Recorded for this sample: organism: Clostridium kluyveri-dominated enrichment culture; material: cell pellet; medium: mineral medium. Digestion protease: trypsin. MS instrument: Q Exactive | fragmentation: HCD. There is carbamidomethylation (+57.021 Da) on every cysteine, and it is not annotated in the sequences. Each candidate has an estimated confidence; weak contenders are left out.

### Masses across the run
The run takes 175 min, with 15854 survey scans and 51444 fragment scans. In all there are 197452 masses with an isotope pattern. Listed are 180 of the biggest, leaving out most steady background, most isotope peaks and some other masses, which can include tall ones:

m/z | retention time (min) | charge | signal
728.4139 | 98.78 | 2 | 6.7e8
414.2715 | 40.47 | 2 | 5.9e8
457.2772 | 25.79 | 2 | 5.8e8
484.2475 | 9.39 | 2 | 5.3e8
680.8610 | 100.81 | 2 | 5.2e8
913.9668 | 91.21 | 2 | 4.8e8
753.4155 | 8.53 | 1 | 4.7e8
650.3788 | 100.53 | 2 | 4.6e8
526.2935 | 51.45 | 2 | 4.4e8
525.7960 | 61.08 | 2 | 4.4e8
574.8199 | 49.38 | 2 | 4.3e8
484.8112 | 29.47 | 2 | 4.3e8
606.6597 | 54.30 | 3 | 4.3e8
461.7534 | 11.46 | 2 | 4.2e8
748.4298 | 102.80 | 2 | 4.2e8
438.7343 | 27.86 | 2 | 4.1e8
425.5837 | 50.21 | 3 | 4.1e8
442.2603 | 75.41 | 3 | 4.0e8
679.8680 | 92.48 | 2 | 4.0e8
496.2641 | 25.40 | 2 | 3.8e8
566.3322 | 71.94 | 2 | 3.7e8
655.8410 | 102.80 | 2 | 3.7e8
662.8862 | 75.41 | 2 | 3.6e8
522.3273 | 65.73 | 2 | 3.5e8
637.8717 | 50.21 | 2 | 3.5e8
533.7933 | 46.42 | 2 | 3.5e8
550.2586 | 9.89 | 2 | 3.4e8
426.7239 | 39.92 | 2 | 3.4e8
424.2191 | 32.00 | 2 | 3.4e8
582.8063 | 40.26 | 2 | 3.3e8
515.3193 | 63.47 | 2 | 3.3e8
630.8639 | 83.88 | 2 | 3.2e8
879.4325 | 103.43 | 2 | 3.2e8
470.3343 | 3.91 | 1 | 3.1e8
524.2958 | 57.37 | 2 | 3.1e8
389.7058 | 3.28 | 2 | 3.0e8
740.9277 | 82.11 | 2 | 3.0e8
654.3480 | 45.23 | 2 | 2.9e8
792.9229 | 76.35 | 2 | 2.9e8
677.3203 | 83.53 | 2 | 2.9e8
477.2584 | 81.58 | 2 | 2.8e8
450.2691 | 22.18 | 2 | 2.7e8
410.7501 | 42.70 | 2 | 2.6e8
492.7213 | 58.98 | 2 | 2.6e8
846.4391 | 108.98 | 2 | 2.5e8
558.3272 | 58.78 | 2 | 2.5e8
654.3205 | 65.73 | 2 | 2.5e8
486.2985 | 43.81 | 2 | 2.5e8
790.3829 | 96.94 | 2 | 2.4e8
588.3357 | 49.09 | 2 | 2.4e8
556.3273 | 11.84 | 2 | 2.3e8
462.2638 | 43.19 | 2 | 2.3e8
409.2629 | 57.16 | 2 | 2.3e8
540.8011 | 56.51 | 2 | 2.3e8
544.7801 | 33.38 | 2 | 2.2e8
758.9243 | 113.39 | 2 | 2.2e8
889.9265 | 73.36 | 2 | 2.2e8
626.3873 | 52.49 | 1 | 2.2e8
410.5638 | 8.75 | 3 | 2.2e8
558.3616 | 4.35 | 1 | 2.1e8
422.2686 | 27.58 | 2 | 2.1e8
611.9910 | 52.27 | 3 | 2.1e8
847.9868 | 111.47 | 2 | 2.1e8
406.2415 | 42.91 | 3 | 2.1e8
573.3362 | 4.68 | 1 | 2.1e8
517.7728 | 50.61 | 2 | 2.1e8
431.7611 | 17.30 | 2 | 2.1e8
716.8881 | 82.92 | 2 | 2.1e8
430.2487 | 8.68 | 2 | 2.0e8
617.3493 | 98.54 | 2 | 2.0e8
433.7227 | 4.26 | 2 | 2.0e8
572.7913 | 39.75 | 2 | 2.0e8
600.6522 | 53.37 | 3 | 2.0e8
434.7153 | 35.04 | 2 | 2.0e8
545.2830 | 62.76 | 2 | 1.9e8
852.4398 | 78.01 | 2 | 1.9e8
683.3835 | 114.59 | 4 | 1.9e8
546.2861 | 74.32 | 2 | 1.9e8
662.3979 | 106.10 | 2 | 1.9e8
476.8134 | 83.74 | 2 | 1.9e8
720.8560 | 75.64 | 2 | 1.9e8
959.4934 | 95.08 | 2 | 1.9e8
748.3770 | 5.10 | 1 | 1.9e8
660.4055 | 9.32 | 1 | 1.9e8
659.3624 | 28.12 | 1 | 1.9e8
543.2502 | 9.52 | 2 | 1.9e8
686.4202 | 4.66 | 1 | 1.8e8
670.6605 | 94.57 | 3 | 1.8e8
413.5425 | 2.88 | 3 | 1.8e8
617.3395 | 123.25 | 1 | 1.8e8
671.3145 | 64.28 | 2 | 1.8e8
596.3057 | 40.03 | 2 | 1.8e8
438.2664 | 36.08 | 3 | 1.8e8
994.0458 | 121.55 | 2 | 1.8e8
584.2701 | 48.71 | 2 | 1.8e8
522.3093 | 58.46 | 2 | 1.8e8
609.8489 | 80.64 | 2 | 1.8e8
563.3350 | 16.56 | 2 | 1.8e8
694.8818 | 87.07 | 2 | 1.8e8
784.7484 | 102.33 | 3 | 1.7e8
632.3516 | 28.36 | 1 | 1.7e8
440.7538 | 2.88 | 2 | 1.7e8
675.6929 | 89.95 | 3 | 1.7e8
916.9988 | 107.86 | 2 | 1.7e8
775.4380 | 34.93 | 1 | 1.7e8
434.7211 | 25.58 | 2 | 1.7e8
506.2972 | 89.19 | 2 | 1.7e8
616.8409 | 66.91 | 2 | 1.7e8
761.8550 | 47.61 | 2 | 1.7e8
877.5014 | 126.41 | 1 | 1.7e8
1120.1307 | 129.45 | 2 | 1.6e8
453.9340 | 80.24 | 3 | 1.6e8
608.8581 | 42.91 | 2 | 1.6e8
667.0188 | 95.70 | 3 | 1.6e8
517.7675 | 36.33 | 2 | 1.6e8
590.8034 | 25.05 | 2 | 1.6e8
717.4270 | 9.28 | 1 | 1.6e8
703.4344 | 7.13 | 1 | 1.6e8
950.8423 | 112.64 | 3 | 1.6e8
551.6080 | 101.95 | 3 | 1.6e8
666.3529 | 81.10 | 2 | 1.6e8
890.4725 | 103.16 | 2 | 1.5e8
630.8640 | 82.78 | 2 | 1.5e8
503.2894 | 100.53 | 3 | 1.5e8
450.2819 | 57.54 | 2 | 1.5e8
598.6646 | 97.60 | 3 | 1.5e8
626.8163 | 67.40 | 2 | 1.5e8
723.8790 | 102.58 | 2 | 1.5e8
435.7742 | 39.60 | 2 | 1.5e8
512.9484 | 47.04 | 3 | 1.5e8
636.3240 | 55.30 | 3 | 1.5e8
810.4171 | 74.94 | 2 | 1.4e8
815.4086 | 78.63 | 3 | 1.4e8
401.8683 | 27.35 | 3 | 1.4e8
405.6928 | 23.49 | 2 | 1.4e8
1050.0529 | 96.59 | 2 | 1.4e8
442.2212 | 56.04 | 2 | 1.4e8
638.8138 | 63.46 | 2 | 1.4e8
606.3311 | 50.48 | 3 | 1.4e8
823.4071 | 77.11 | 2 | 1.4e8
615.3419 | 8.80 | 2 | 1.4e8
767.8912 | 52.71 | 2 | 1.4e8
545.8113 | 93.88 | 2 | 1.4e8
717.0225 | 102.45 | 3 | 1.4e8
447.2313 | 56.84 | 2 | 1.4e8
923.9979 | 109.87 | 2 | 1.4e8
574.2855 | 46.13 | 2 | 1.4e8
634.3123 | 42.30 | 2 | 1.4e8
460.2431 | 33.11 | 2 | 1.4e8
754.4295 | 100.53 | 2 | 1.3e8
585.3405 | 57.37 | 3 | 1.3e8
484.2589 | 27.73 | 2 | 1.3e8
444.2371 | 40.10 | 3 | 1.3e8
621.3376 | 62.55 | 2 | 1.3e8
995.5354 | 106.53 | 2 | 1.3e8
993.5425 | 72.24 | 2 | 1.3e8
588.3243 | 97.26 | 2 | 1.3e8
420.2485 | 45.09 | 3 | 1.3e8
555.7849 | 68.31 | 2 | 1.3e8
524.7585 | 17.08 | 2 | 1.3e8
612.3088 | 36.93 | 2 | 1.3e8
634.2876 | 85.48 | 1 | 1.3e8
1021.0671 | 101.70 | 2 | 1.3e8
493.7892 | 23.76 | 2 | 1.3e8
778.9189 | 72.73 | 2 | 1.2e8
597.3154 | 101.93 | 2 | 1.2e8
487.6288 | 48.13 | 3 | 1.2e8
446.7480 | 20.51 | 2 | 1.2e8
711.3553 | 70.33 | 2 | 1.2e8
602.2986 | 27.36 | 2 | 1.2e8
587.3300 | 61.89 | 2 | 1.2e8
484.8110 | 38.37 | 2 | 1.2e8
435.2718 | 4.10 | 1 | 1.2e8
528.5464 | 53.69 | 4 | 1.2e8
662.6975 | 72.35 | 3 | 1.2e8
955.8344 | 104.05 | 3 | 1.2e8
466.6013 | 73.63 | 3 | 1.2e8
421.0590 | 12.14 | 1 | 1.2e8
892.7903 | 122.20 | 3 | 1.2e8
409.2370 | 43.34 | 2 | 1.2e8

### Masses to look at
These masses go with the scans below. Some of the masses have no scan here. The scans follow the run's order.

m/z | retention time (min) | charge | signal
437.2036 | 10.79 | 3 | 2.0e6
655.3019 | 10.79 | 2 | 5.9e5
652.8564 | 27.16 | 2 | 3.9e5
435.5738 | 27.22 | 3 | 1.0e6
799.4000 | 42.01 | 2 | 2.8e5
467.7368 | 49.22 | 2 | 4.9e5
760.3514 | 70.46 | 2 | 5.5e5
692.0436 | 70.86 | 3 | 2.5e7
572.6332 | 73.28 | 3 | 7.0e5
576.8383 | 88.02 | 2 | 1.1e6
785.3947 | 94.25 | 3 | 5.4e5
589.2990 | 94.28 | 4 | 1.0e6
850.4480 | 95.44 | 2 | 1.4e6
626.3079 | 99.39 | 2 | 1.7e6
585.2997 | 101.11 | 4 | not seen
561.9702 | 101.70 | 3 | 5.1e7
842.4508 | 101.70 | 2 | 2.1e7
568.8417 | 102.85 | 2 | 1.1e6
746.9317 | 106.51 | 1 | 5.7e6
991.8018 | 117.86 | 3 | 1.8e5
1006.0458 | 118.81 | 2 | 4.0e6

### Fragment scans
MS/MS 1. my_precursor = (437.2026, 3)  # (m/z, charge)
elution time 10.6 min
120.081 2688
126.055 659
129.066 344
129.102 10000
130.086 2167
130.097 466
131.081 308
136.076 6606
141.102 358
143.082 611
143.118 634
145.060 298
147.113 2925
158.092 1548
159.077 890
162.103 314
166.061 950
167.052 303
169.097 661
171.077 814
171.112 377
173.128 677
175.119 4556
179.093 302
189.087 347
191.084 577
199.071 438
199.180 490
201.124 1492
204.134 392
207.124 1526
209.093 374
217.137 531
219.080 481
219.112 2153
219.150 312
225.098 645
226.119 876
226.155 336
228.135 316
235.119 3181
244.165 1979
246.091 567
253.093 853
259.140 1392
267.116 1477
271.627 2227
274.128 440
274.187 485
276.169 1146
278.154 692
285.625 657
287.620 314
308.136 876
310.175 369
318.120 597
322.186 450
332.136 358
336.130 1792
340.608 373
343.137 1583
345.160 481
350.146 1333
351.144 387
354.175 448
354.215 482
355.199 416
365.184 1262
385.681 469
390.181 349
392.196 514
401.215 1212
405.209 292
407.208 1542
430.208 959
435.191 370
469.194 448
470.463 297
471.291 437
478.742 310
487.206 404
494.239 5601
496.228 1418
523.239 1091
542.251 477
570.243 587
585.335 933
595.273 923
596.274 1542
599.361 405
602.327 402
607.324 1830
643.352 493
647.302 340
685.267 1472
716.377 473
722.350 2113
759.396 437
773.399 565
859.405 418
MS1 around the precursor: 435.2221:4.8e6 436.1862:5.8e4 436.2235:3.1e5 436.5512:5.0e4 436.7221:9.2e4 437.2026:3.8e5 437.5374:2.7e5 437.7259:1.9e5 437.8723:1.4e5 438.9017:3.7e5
Proposed peptide: ESHPHDISMTR
Certainty: 99%
Also possible: -
Assigned peaks: 494.24 = y4, 175.12 = y1, 722.35 = y6, 607.32 = y5, 336.13 = b3-H2O, 343.14 = b6-H2O++, 158.09 = y1-NH3, 407.21 = y3, 685.27 = b6-H2O, 259.14 = y2-NH3, 350.15 = int. PHD, 276.17 = y2, 430.21 = y7++, 285.63 = b5-H2O++, 570.24 = b5-H2O, 199.07 = b2-H2O, 859.41 = y7, 487.21 = int. HPHD, 390.18 = y3-NH3, 189.09 = a2

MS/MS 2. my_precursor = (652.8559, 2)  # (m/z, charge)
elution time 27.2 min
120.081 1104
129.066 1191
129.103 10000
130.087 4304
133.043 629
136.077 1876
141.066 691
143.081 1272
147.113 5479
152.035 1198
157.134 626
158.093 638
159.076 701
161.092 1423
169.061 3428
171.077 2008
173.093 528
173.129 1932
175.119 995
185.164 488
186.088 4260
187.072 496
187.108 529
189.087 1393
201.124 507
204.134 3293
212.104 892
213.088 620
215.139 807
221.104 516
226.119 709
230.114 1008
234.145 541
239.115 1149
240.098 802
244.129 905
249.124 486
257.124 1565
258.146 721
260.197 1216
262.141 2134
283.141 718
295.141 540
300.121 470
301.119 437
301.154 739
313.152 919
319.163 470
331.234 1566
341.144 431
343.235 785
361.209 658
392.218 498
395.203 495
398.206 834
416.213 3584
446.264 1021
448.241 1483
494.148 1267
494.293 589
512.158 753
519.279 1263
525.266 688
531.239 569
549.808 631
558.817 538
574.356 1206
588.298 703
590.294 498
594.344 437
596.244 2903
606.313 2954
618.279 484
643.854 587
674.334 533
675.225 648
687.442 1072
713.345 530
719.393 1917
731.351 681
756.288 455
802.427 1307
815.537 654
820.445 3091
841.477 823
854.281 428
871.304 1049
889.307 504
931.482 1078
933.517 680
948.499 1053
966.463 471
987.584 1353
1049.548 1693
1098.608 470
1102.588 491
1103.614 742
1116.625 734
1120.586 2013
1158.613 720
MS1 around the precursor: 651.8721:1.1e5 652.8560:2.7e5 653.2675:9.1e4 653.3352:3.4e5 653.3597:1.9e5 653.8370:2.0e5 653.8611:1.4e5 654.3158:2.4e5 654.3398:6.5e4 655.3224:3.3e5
Proposed peptide: STEGDKIKDALK
Certainty: 99%
Also possible: -
Assigned peaks: 129.10 = y1-H2O, 147.11 = y1, 130.09 = y1-NH3, 171.08 = b2-H2O, 331.23 = y3, 161.09 = a2, 189.09 = b2, 987.58 = y9, 260.20 = y2, 574.36 = y5, 687.44 = y6, 446.26 = y4, 301.15 = int. GDK, 1116.63 = y10, 1158.61 = b11, 731.35 = b7, 815.54 = y7, 549.81 = y10-H2O++, 494.29 = y9++, 643.85 = precursor-H2O++, 558.82 = y10++, 713.35 = b7-H2O, 618.28 = b6, 300.12 = b3-H2O, 1098.61 = y10-H2O

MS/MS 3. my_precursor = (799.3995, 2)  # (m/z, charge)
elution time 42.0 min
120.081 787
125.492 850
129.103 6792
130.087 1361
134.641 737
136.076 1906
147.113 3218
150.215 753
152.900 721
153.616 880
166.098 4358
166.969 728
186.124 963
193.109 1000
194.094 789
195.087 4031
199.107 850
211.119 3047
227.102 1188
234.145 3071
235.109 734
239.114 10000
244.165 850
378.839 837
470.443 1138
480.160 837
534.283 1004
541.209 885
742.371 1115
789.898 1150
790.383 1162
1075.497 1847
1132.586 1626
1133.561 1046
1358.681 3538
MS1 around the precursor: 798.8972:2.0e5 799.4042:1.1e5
Proposed peptide: HTPEIEENLNSVSK isolated at M+1
Certainty: 90%
Also possible: -
Assigned peaks: 239.11 = b2, 129.10 = y1-H2O, 1358.68 = y12, 147.11 = y1, 234.15 = y2, 211.12 = a2, 1132.59 = y10, 130.09 = y1-NH3, 227.10 = int. PE, 790.38 = precursor-NH3++, 789.90 = precursor-H2O++, 534.28 = y5, 199.11 = int. TP

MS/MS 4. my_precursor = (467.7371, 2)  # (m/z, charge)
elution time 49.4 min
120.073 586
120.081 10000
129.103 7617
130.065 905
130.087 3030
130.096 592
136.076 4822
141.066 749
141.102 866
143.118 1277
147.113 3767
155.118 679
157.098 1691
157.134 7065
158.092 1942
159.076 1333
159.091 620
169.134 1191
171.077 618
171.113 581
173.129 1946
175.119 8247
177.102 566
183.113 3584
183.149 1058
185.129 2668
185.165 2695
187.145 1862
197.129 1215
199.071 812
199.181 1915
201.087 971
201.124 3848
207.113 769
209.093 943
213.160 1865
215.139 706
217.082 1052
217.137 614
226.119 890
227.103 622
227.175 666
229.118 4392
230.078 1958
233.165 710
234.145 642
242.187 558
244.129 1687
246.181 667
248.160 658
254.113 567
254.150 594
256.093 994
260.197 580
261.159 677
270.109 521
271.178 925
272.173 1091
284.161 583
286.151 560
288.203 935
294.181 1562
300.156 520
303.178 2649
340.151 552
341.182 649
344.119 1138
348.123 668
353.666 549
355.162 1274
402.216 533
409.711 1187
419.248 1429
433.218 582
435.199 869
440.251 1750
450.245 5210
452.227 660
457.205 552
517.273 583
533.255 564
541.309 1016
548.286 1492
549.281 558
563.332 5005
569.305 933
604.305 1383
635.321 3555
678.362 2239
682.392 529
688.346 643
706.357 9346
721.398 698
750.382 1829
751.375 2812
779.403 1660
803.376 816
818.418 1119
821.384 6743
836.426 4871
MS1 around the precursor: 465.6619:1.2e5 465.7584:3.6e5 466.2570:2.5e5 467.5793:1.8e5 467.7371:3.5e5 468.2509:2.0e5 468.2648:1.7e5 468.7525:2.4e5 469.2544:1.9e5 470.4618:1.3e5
Proposed peptide: IDASEMLR
Certainty: 99%
Also possible: -
Assigned peaks: 706.36 = y6, 175.12 = y1, 821.38 = y7, 229.12 = b2, 201.12 = a2, 635.32 = y5, 158.09 = y1-NH3, 548.29 = y4, 419.25 = y3, 288.20 = y2, 271.18 = y2-NH3, 803.38 = y7-H2O, 348.12 = int. SEM, 688.35 = y6-H2O, 402.22 = y3-NH3, 300.16 = b3

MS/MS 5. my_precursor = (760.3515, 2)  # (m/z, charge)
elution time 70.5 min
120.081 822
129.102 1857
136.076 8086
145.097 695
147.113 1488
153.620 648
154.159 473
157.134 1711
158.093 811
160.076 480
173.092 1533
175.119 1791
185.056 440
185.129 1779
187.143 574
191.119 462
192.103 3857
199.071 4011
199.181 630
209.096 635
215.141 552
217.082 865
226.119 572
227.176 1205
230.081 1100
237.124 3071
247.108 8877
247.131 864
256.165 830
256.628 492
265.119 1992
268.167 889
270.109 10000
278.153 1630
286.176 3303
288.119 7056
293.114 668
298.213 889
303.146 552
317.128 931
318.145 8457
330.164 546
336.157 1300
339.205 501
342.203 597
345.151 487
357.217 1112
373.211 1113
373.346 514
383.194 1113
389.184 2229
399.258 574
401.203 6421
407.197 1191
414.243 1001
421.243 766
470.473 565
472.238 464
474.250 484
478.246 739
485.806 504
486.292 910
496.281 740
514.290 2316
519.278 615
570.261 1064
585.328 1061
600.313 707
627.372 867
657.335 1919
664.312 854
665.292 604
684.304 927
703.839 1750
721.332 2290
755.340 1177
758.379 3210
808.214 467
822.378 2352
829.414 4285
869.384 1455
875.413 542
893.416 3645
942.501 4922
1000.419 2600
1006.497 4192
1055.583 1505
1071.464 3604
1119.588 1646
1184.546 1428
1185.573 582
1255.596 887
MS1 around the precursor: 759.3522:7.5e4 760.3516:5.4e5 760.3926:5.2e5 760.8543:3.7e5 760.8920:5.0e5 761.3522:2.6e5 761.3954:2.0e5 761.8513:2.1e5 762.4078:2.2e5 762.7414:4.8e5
Proposed peptide: YTALAMNANYEMK
Certainty: 99%
Also possible: -
Assigned peaks: 247.11 = b2-H2O, 318.15 = b3-H2O, 136.08 = Imm-Y, 1071.46 = y9, 286.18 = int. TAL, 237.12 = a2, 1000.42 = y8, 389.18 = y3-H2O, 265.12 = b2, 129.10 = y1-H2O, 278.15 = y2, 147.11 = y1, 869.38 = y7, 1184.55 = y10, 336.16 = b3, 407.20 = y3, 755.34 = y6, 570.26 = y4, 317.13 = int. AMN, 684.30 = y5, 268.17 = int. TAL-H2O, 1255.60 = y11, 256.17 = int. ALA
Looks chimeric with: DTALILATGGEGM(ox)VR [z=2] - 175.12 = y1, 217.08 = b2, 288.12 = b3, 401.20 = b4, 478.25 = y4, 514.29 = b5, 627.37 = b6, 664.31 = y6, 721.33 = y7, 822.38 = y8, 893.42 = y9, 1006.50 = y10, 1119.59 = y11

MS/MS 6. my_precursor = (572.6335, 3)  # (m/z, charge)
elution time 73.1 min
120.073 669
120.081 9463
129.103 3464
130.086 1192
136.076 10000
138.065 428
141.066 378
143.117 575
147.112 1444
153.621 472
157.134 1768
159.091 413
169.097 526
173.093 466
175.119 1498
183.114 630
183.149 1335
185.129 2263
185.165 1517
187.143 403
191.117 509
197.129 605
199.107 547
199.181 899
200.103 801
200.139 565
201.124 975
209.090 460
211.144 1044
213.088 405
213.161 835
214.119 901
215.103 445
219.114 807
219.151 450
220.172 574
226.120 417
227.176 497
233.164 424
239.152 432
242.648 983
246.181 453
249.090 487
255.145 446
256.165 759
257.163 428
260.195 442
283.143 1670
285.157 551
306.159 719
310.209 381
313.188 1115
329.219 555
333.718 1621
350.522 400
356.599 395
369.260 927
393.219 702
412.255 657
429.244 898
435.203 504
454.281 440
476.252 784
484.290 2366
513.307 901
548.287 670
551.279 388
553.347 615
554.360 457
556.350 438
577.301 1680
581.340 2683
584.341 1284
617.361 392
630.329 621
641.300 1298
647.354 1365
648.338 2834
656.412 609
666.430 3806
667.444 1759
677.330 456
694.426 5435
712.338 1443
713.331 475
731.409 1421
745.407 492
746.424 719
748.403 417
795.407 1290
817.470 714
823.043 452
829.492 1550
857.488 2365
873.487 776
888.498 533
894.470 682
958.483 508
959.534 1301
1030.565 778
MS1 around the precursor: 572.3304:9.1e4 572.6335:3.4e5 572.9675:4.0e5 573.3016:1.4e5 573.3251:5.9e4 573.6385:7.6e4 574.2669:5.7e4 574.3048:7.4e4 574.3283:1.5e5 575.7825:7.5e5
Proposed peptide: IVRDPIYFATM(ox)M(ox)VK
Certainty: 99%
Also possible: -
Assigned peaks: 136.08 = Imm-Y, 120.08 = Imm-F, 694.43 = b6, 666.43 = a6, 129.10 = y1-H2O, 648.34 = y6-CH4SO, 581.34 = b5, 484.29 = b4, 857.49 = b7, 577.30 = y5-CH4SO, 829.49 = a7, 185.17 = a2, 147.11 = y1, 712.34 = y6, 641.30 = y5, 795.41 = y7-CH4SO, 130.09 = y1-NH3, 242.65 = b4++, 369.26 = b3, 429.24 = b7++, 213.16 = b2, 476.25 = y4-CH4SO, 393.22 = y3, 553.35 = a5, 329.22 = y3-CH4SO, 246.18 = y2

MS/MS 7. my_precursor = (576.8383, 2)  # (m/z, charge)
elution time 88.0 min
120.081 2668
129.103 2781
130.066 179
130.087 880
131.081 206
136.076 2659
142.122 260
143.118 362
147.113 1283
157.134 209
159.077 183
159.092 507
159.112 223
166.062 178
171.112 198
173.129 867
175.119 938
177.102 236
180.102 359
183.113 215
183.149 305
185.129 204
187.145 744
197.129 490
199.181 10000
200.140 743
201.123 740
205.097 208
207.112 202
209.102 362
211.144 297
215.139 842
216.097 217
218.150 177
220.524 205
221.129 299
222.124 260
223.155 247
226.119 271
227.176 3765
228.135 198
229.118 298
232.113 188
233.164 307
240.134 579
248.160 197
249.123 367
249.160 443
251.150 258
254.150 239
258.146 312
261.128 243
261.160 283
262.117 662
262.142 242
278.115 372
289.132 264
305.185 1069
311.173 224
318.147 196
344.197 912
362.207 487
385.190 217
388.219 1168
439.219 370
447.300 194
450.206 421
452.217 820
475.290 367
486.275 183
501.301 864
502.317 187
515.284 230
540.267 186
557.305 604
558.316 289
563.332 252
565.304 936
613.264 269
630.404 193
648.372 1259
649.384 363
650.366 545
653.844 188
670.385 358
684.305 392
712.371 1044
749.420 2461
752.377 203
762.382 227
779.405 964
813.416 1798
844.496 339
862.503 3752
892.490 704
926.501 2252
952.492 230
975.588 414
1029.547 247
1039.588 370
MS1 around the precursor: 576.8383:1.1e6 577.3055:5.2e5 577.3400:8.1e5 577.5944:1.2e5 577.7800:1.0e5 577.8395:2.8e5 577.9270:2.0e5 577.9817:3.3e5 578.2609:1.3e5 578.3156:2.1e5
Proposed peptide: IIITFLM(ox)GTK
Certainty: 99%
Also possible: -
Assigned peaks: 199.18 = a2, 227.18 = b2, 862.50 = y8-CH4SO, 129.10 = y1-H2O, 120.08 = Imm-F, 749.42 = y7-CH4SO, 926.50 = y8, 813.42 = y7, 147.11 = y1, 648.37 = y6-CH4SO, 388.22 = y4-CH4SO, 305.19 = y3, 712.37 = y6, 565.30 = y5, 344.20 = int. ITF-H2O, 130.09 = y1-NH3, 501.30 = y5-CH4SO, 452.22 = y4, 362.21 = int. ITF, 975.59 = y9-CH4SO, 1039.59 = y9, 475.29 = int. IITF, 248.16 = y2, 318.15 = int. LM(ox)G

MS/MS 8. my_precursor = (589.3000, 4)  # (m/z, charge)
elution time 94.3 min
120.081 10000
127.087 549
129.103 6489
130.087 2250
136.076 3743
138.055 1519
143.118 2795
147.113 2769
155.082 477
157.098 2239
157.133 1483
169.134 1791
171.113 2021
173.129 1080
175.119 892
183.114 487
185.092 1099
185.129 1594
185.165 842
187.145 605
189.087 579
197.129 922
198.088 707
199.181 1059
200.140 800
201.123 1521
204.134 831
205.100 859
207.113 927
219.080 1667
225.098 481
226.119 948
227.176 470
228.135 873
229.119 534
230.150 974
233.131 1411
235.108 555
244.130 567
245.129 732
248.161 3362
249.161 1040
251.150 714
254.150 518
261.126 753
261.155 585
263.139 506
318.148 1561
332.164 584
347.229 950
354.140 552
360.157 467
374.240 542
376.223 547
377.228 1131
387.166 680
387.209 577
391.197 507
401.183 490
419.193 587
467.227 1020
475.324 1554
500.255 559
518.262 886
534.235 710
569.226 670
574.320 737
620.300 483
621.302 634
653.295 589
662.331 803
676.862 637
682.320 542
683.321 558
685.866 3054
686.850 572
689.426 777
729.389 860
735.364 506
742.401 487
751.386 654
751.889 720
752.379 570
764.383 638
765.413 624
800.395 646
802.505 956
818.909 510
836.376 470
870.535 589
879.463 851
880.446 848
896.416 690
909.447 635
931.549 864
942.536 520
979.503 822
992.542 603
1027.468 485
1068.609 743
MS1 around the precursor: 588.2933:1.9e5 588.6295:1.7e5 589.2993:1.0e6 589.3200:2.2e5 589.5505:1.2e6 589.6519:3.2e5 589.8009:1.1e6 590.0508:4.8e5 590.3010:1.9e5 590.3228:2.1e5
Proposed peptide: VAM(ox)LSFSTMGSASHELVDKVTK
Certainty: 99%
Also possible: -
Assigned peaks: 120.08 = Imm-F, 129.10 = y1-H2O, 248.16 = y2, 685.87 = y13++, 143.12 = a2, 147.11 = y1, 130.09 = y1-NH3, 171.11 = b2, 318.15 = b3, 475.32 = y4, 467.23 = int. SHEL, 230.15 = y2-H2O, 802.51 = y7, 347.23 = y3, 518.26 = b5, 931.55 = y8, 689.43 = y6, 1068.61 = y9, 751.89 = y14++ isotope, 751.39 = y14++, 676.86 = y13-H2O++, 419.19 = int. AM(ox)LS, 332.16 = int. AM(ox)L, 500.26 = b5-H2O, 354.14 = int. SHE, 254.15 = b3-CH4SO

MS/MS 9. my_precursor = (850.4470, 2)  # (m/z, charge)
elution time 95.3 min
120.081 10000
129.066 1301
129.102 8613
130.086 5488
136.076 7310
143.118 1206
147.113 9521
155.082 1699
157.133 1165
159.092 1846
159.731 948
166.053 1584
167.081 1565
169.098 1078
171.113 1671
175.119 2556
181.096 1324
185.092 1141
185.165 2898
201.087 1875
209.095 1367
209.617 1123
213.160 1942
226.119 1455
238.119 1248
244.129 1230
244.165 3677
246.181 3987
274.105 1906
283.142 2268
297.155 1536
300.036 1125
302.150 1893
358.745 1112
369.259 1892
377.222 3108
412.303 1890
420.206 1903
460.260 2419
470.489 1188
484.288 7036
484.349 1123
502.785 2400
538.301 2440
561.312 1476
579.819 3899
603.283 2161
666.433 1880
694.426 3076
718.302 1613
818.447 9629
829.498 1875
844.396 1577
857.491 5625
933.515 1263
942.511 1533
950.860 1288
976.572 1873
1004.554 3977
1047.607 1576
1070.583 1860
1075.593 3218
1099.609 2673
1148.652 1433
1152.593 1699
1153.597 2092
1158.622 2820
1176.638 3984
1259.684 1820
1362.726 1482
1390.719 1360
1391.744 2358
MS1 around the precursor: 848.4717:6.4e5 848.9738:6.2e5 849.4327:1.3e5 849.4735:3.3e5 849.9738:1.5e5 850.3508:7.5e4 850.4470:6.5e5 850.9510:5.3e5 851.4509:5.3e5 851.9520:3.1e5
Against scan 6, the neutral mass is about 16.00 Da lighter. The peaks in common include scan 6's b2, b3, b4, b6, b7, y1 and y2. Shifted by that mass: scan 6's y3 to 377.22.
Proposed peptide: IVRDPIYFATM(ox)MVK
Certainty: 95%
Also possible: -
Assigned peaks: 120.08 = Imm-F, 818.45 = precursor-CH4SO++, 147.11 = y1, 129.10 = y1-H2O, 136.08 = Imm-Y, 484.29 = b4, 857.49 = b7, 130.09 = y1-NH3, 246.18 = y2, 1176.64 = b10, 1004.55 = b8, 579.82 = b10-H2O++, 1075.59 = b9, 377.22 = y3, 694.43 = b6, 185.17 = a2, 1158.62 = b10-H2O, 538.30 = b9++, 460.26 = y4-CH4SO, 502.79 = b8++, 213.16 = b2, 369.26 = b3, 666.43 = a6, 829.50 = a7, 1259.68 = b11-CH4SO, 1148.65 = a10, 1390.72 = b12-CH4SO

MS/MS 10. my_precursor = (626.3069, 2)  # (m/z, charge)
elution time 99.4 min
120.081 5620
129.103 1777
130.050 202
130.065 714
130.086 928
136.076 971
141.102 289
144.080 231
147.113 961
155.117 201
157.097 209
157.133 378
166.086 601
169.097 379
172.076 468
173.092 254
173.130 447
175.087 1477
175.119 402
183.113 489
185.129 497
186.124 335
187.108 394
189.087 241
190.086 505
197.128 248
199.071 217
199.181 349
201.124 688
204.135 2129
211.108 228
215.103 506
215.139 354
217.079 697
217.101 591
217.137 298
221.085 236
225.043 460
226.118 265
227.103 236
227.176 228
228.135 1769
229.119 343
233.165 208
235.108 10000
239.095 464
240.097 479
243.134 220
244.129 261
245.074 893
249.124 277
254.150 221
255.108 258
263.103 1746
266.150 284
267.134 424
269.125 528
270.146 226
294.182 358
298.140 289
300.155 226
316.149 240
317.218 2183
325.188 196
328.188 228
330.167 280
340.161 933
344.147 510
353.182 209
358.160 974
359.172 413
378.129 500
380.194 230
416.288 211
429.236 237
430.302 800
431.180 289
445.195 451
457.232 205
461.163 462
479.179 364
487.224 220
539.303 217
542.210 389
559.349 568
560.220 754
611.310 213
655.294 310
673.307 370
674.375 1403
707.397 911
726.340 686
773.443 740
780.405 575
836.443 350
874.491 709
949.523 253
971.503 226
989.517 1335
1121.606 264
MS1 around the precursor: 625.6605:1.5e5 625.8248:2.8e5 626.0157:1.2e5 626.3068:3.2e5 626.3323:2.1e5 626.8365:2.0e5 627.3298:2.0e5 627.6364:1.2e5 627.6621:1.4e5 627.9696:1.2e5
Proposed peptide: DFDTVDEILGK
Certainty: 99%
Also possible: -
Assigned peaks: 235.11 = a2, 120.08 = Imm-F, 317.22 = y3, 204.14 = y2, 129.10 = y1-H2O, 263.10 = b2, 674.38 = y6, 989.52 = y9, 358.16 = int. DEI, 147.11 = y1, 130.09 = y1-NH3, 430.30 = y4, 773.44 = y7, 874.49 = y8, 201.12 = int. TV, 559.35 = y5, 344.15 = int. VDE, 215.10 = int. VD, 378.13 = b3, 183.11 = int. TV-H2O, 461.16 = b4-H2O, 445.20 = int. TVDE, 173.13 = int. TV-CO, 187.11 = y2-NH3, 479.18 = b4, 215.14 = int. EI-CO, 199.18 = int. IL-CO, 186.12 = y2-H2O, 298.14 = int. DTV-H2O, 431.18 = int. DTVD, 316.15 = int. DTV, 429.24 = y8-NH3++, 227.18 = int. IL, 971.50 = y9-H2O, 243.13 = int. EI, 457.23 = int. VDEI

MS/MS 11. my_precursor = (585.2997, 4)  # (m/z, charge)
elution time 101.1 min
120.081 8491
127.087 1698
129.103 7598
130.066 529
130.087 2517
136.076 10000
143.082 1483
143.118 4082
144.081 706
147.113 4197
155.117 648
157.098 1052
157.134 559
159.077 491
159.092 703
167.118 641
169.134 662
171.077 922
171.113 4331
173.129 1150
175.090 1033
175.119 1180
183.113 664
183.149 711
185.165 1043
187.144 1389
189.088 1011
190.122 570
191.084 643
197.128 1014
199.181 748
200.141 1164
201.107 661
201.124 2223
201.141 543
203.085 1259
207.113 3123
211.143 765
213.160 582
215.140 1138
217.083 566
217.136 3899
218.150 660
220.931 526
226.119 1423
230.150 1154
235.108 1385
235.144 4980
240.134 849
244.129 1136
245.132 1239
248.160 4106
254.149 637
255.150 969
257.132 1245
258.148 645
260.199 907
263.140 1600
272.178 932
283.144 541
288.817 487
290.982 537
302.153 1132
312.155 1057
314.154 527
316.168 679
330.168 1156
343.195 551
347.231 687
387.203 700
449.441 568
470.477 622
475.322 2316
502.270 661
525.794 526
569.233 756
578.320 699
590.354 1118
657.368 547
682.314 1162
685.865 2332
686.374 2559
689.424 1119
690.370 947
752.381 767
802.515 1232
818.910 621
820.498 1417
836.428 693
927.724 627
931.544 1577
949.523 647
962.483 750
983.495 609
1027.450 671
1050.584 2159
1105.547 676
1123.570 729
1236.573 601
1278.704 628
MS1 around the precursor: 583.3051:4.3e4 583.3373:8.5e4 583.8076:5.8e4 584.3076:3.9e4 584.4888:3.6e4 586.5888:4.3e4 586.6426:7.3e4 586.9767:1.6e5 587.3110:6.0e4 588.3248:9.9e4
Relative to scan 8, this peptide measures about 16.00 Da lighter. Recurring here: scan 8's y1, y2, y3, y4, y6, y7, y8 and y13++. Moved by the same mass: scan 8's b3 to 302.15, b5 to 502.27.
Proposed peptide: VAMLSFSTMGSASHELVDKVTK
Certainty: 99%
Also possible: -
Assigned peaks: 120.08 = Imm-F, 129.10 = y1-H2O, 171.11 = b2, 147.11 = y1, 248.16 = y2, 143.12 = a2, 130.09 = y1-NH3, 685.87 = y13++, 475.32 = y4, 1050.58 = y9-H2O, 931.54 = y8, 802.52 = y7, 230.15 = y2-H2O, 302.15 = b3, 689.42 = y6, 590.35 = y5, 962.48 = y18++, 578.32 = y10++, 836.43 = y16-H2O++, 347.23 = y3, 316.17 = int. AML, 502.27 = b5, 657.37 = y12++, 525.79 = y9-H2O++

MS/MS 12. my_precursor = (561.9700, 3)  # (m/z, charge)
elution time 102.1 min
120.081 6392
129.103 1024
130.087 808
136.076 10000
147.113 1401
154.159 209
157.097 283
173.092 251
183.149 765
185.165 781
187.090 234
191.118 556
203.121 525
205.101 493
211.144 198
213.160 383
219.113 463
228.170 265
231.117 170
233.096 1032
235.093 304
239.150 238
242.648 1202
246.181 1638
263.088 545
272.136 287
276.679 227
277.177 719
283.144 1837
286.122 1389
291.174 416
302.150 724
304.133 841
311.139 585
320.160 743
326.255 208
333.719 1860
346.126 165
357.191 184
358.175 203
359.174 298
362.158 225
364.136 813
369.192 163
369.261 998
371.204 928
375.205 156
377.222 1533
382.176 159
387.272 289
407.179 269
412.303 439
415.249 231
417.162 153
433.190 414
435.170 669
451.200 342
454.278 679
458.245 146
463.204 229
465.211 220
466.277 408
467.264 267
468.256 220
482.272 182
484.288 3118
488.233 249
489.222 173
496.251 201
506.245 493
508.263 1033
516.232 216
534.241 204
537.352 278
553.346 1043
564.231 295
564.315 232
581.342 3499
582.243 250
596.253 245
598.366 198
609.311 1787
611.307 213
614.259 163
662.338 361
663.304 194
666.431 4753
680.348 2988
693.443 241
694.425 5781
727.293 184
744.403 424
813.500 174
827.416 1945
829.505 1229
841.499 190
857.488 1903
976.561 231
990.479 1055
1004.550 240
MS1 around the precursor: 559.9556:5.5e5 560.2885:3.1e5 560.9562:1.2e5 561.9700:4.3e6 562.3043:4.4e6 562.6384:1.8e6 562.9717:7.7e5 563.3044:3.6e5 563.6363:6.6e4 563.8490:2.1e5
Relative to scan 9, the neutral mass is about 15.99 Da lighter. Recurring here: that scan's b3, b4, b6, b7, b8, y1, y2 and y3.
Proposed peptide: IVRDPIYFATMMVK
Certainty: 99%
Also possible: -
Assigned peaks: 136.08 = Imm-Y, 120.08 = Imm-F, 694.43 = b6, 666.43 = a6, 581.34 = b5, 484.29 = b4, 680.35 = y6, 827.42 = y7, 857.49 = b7, 283.14 = int. YF-CO, 609.31 = y5, 246.18 = y2, 377.22 = y3, 147.11 = y1, 286.12 = int. ATM-H2O, 242.65 = b4++, 990.48 = y8, 553.35 = a5, 508.26 = y4, 233.10 = int. TM, 129.10 = y1-H2O, 369.26 = b3, 371.20 = int. VRD, 304.13 = int. ATM, 364.14 = int. TMM, 130.09 = y1-NH3, 185.17 = a2, 183.15 = int. PI-CO, 320.16 = int. FAT, 302.15 = int. FAT-H2O, 311.14 = int. YF, 191.12 = int. FA-CO, 263.09 = int. MM, 203.12 = int. MV-CO, 205.10 = int. TM-CO, 219.11 = int. FA, 291.17 = b5++, 466.28 = b4-H2O, 213.16 = b2, 662.34 = y6-H2O, 451.20 = int. FATM, 235.09 = int. MM-CO, 272.14 = int. RD, 467.26 = b4-NH3, 228.17 = y2-H2O, 173.09 = int. AT, 1004.55 = b8, 564.32 = b5-NH3, 976.56 = a8, 463.20 = int. TMMV, 362.16 = int. MMV, 468.26 = int. VRDP, 211.14 = int. PI, 482.27 = int. RDPI, 231.12 = int. MV, 346.13 = int. TMM-H2O, 382.18 = int. YFA

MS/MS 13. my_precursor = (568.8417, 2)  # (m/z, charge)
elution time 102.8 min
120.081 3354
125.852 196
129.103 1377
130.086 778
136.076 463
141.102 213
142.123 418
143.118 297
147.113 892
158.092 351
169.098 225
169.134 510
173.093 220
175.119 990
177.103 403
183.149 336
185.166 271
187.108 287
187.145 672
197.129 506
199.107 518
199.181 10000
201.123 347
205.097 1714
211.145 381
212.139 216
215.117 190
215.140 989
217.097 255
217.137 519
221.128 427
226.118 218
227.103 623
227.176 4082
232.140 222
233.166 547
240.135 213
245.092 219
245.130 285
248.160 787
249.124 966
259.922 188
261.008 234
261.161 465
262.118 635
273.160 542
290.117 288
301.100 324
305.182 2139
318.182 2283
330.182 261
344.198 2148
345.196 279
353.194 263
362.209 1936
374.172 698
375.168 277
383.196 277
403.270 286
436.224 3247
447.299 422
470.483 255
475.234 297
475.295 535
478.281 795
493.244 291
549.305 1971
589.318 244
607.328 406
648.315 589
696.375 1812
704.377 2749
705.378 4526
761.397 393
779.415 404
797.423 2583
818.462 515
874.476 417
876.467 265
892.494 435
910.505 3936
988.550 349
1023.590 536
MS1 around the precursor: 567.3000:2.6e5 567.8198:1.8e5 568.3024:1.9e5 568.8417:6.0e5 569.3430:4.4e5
Compared with scan 7, this peptide measures about 15.99 Da lighter. The peaks in common include scan 7's b2, y1, y2 and y3. Moved by the same mass: that scan's y4 to 436.22, y5 to 549.31, y6 to 696.38, y7 to 797.42, y8 to 910.51.
Proposed peptide: IIITFLMGTK
Certainty: 99%
Also possible: -
Assigned peaks: 199.18 = a2, 227.18 = b2, 910.51 = y8, 120.08 = Imm-F, 436.22 = y4, 797.42 = y7, 344.20 = int. ITF-H2O, 305.18 = y3, 549.31 = y5, 362.21 = int. ITF, 696.38 = y6, 129.10 = y1-H2O, 215.14 = int. IT, 249.12 = int. TF, 147.11 = y1, 248.16 = y2, 130.09 = y1-NH3, 187.15 = int. IT-CO, 233.17 = int. FL-CO, 1023.59 = y9, 475.30 = int. IITF, 217.14 = int. LM-CO, 197.13 = int. IT-H2O, 261.16 = int. FL, 892.49 = y8-H2O, 221.13 = int. TF-CO, 779.42 = y7-H2O, 290.12 = int. MGT, 245.13 = int. LM

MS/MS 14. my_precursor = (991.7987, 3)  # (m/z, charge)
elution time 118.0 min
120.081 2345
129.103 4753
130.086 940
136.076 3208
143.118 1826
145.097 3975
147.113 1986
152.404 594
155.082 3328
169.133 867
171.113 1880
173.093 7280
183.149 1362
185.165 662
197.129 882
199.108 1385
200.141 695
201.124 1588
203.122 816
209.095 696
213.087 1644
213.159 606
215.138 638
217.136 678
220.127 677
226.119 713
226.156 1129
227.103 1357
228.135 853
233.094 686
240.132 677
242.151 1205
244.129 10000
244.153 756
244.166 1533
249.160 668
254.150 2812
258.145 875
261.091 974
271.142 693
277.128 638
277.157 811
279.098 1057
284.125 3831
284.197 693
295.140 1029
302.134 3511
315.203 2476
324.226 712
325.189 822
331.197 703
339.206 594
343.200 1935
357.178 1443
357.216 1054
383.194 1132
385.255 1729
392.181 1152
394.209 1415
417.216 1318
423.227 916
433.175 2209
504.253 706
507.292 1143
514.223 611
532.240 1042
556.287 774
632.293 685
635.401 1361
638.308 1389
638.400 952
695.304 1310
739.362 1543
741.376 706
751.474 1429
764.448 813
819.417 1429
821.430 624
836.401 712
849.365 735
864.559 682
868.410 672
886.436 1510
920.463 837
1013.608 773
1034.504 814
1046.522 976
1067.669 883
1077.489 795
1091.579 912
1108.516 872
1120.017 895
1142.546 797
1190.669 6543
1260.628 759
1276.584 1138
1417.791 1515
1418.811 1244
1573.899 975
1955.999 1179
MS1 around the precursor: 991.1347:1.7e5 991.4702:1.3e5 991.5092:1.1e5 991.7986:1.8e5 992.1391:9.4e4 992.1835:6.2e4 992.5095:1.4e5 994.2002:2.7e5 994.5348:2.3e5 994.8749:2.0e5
Proposed peptide: TAAVLYDVGN(deam)DYDKGLNEFFTTNFEK isolated at M+1
Certainty: 85%
Also possible: TAAVLYDVGNDYDKGLN(deam)EFFTTNFEK isolated at M+1 (confidence 5%)
Assigned peaks for the first candidate: 244.13 = b3, 173.09 = b2, 129.10 = y1-H2O, 145.10 = a2, 155.08 = b2-H2O, 136.08 = Imm-Y, 315.20 = a4, 120.08 = Imm-F, 147.11 = y1, 343.20 = b4, 739.36 = y6, 886.44 = y7, 357.18 = int. LNE, 638.31 = y5, 242.15 = int. AAV, 392.18 = int. LYD, 1276.58 = y10, 130.09 = y1-NH3, 423.23 = y3, 1120.02 = y19++, 258.15 = y2-H2O, 1108.52 = b20-H2O++, 325.19 = b4-H2O, 226.12 = b3-H2O, 836.40 = y14-H2O++, 284.20 = int. AVL, 868.41 = y7-H2O

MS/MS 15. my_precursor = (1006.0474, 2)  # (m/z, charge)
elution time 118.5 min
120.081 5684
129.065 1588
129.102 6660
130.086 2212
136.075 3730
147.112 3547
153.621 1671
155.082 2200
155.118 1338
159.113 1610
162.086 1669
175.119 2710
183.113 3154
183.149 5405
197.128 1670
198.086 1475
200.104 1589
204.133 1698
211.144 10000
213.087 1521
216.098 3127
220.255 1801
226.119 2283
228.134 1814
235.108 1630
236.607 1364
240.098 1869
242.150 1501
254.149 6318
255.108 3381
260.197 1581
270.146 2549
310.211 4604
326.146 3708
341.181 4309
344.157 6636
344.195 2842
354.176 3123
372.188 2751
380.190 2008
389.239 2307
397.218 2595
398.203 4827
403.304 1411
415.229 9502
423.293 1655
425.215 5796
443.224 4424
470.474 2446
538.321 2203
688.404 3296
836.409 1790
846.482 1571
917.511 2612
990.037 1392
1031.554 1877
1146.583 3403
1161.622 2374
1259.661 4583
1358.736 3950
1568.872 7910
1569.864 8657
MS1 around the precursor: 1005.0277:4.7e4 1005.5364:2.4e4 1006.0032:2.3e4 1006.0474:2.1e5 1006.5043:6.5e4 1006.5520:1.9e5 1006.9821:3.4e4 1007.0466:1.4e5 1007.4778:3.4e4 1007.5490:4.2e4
Proposed peptide: AGASGVPIVLDNAASWIELK
Certainty: 99%
Also possible: -
Assigned peaks: 415.23 = a6, 1569.86 = y14 isotope, 1568.87 = y14, 129.10 = y1-H2O, 344.16 = b5, 254.15 = int. GVP, 425.22 = b6-H2O, 310.21 = int. VPI, 1259.66 = y11, 443.22 = b6, 341.18 = int. SGVP, 1358.74 = y12, 326.15 = b5-H2O, 147.11 = y1, 1146.58 = y10, 688.40 = y5, 216.10 = int. GAS, 917.51 = y8, 389.24 = y3, 130.09 = y1-NH3, 538.32 = int. PIVLD, 1031.55 = y9, 200.10 = b3, 129.07 = b2, 260.20 = y2, 846.48 = y7, 198.09 = int. GAS-H2O

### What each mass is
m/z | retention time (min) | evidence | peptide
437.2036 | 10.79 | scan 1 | ESHPHDISMTR
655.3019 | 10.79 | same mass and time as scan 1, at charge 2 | ESHPHDISMTR
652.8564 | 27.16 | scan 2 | STEGDKIKDALK
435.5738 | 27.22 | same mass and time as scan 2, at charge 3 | STEGDKIKDALK
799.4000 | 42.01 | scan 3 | HTPEIEENLNSVSK isolated at M+1
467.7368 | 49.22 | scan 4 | IDASEMLR
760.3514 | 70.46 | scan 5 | YTALAMNANYEMK
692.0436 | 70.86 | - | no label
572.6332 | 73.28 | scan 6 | IVRDPIYFATM(ox)M(ox)VK
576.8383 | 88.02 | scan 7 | IIITFLM(ox)GTK
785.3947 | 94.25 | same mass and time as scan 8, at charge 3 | VAM(ox)LSFSTMGSASHELVDKVTK
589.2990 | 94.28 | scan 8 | VAM(ox)LSFSTMGSASHELVDKVTK
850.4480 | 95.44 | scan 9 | IVRDPIYFATM(ox)MVK
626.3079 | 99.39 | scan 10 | DFDTVDEILGK
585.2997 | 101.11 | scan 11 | VAMLSFSTMGSASHELVDKVTK
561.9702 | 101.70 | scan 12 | IVRDPIYFATMMVK
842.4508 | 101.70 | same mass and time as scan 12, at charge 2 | IVRDPIYFATMMVK
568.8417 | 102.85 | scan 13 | IIITFLMGTK
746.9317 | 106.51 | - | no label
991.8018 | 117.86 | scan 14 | TAAVLYDVGN(deam)DYDKGLNEFFTTNFEK isolated at M+1
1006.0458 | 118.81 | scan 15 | AGASGVPIVLDNAASWIELK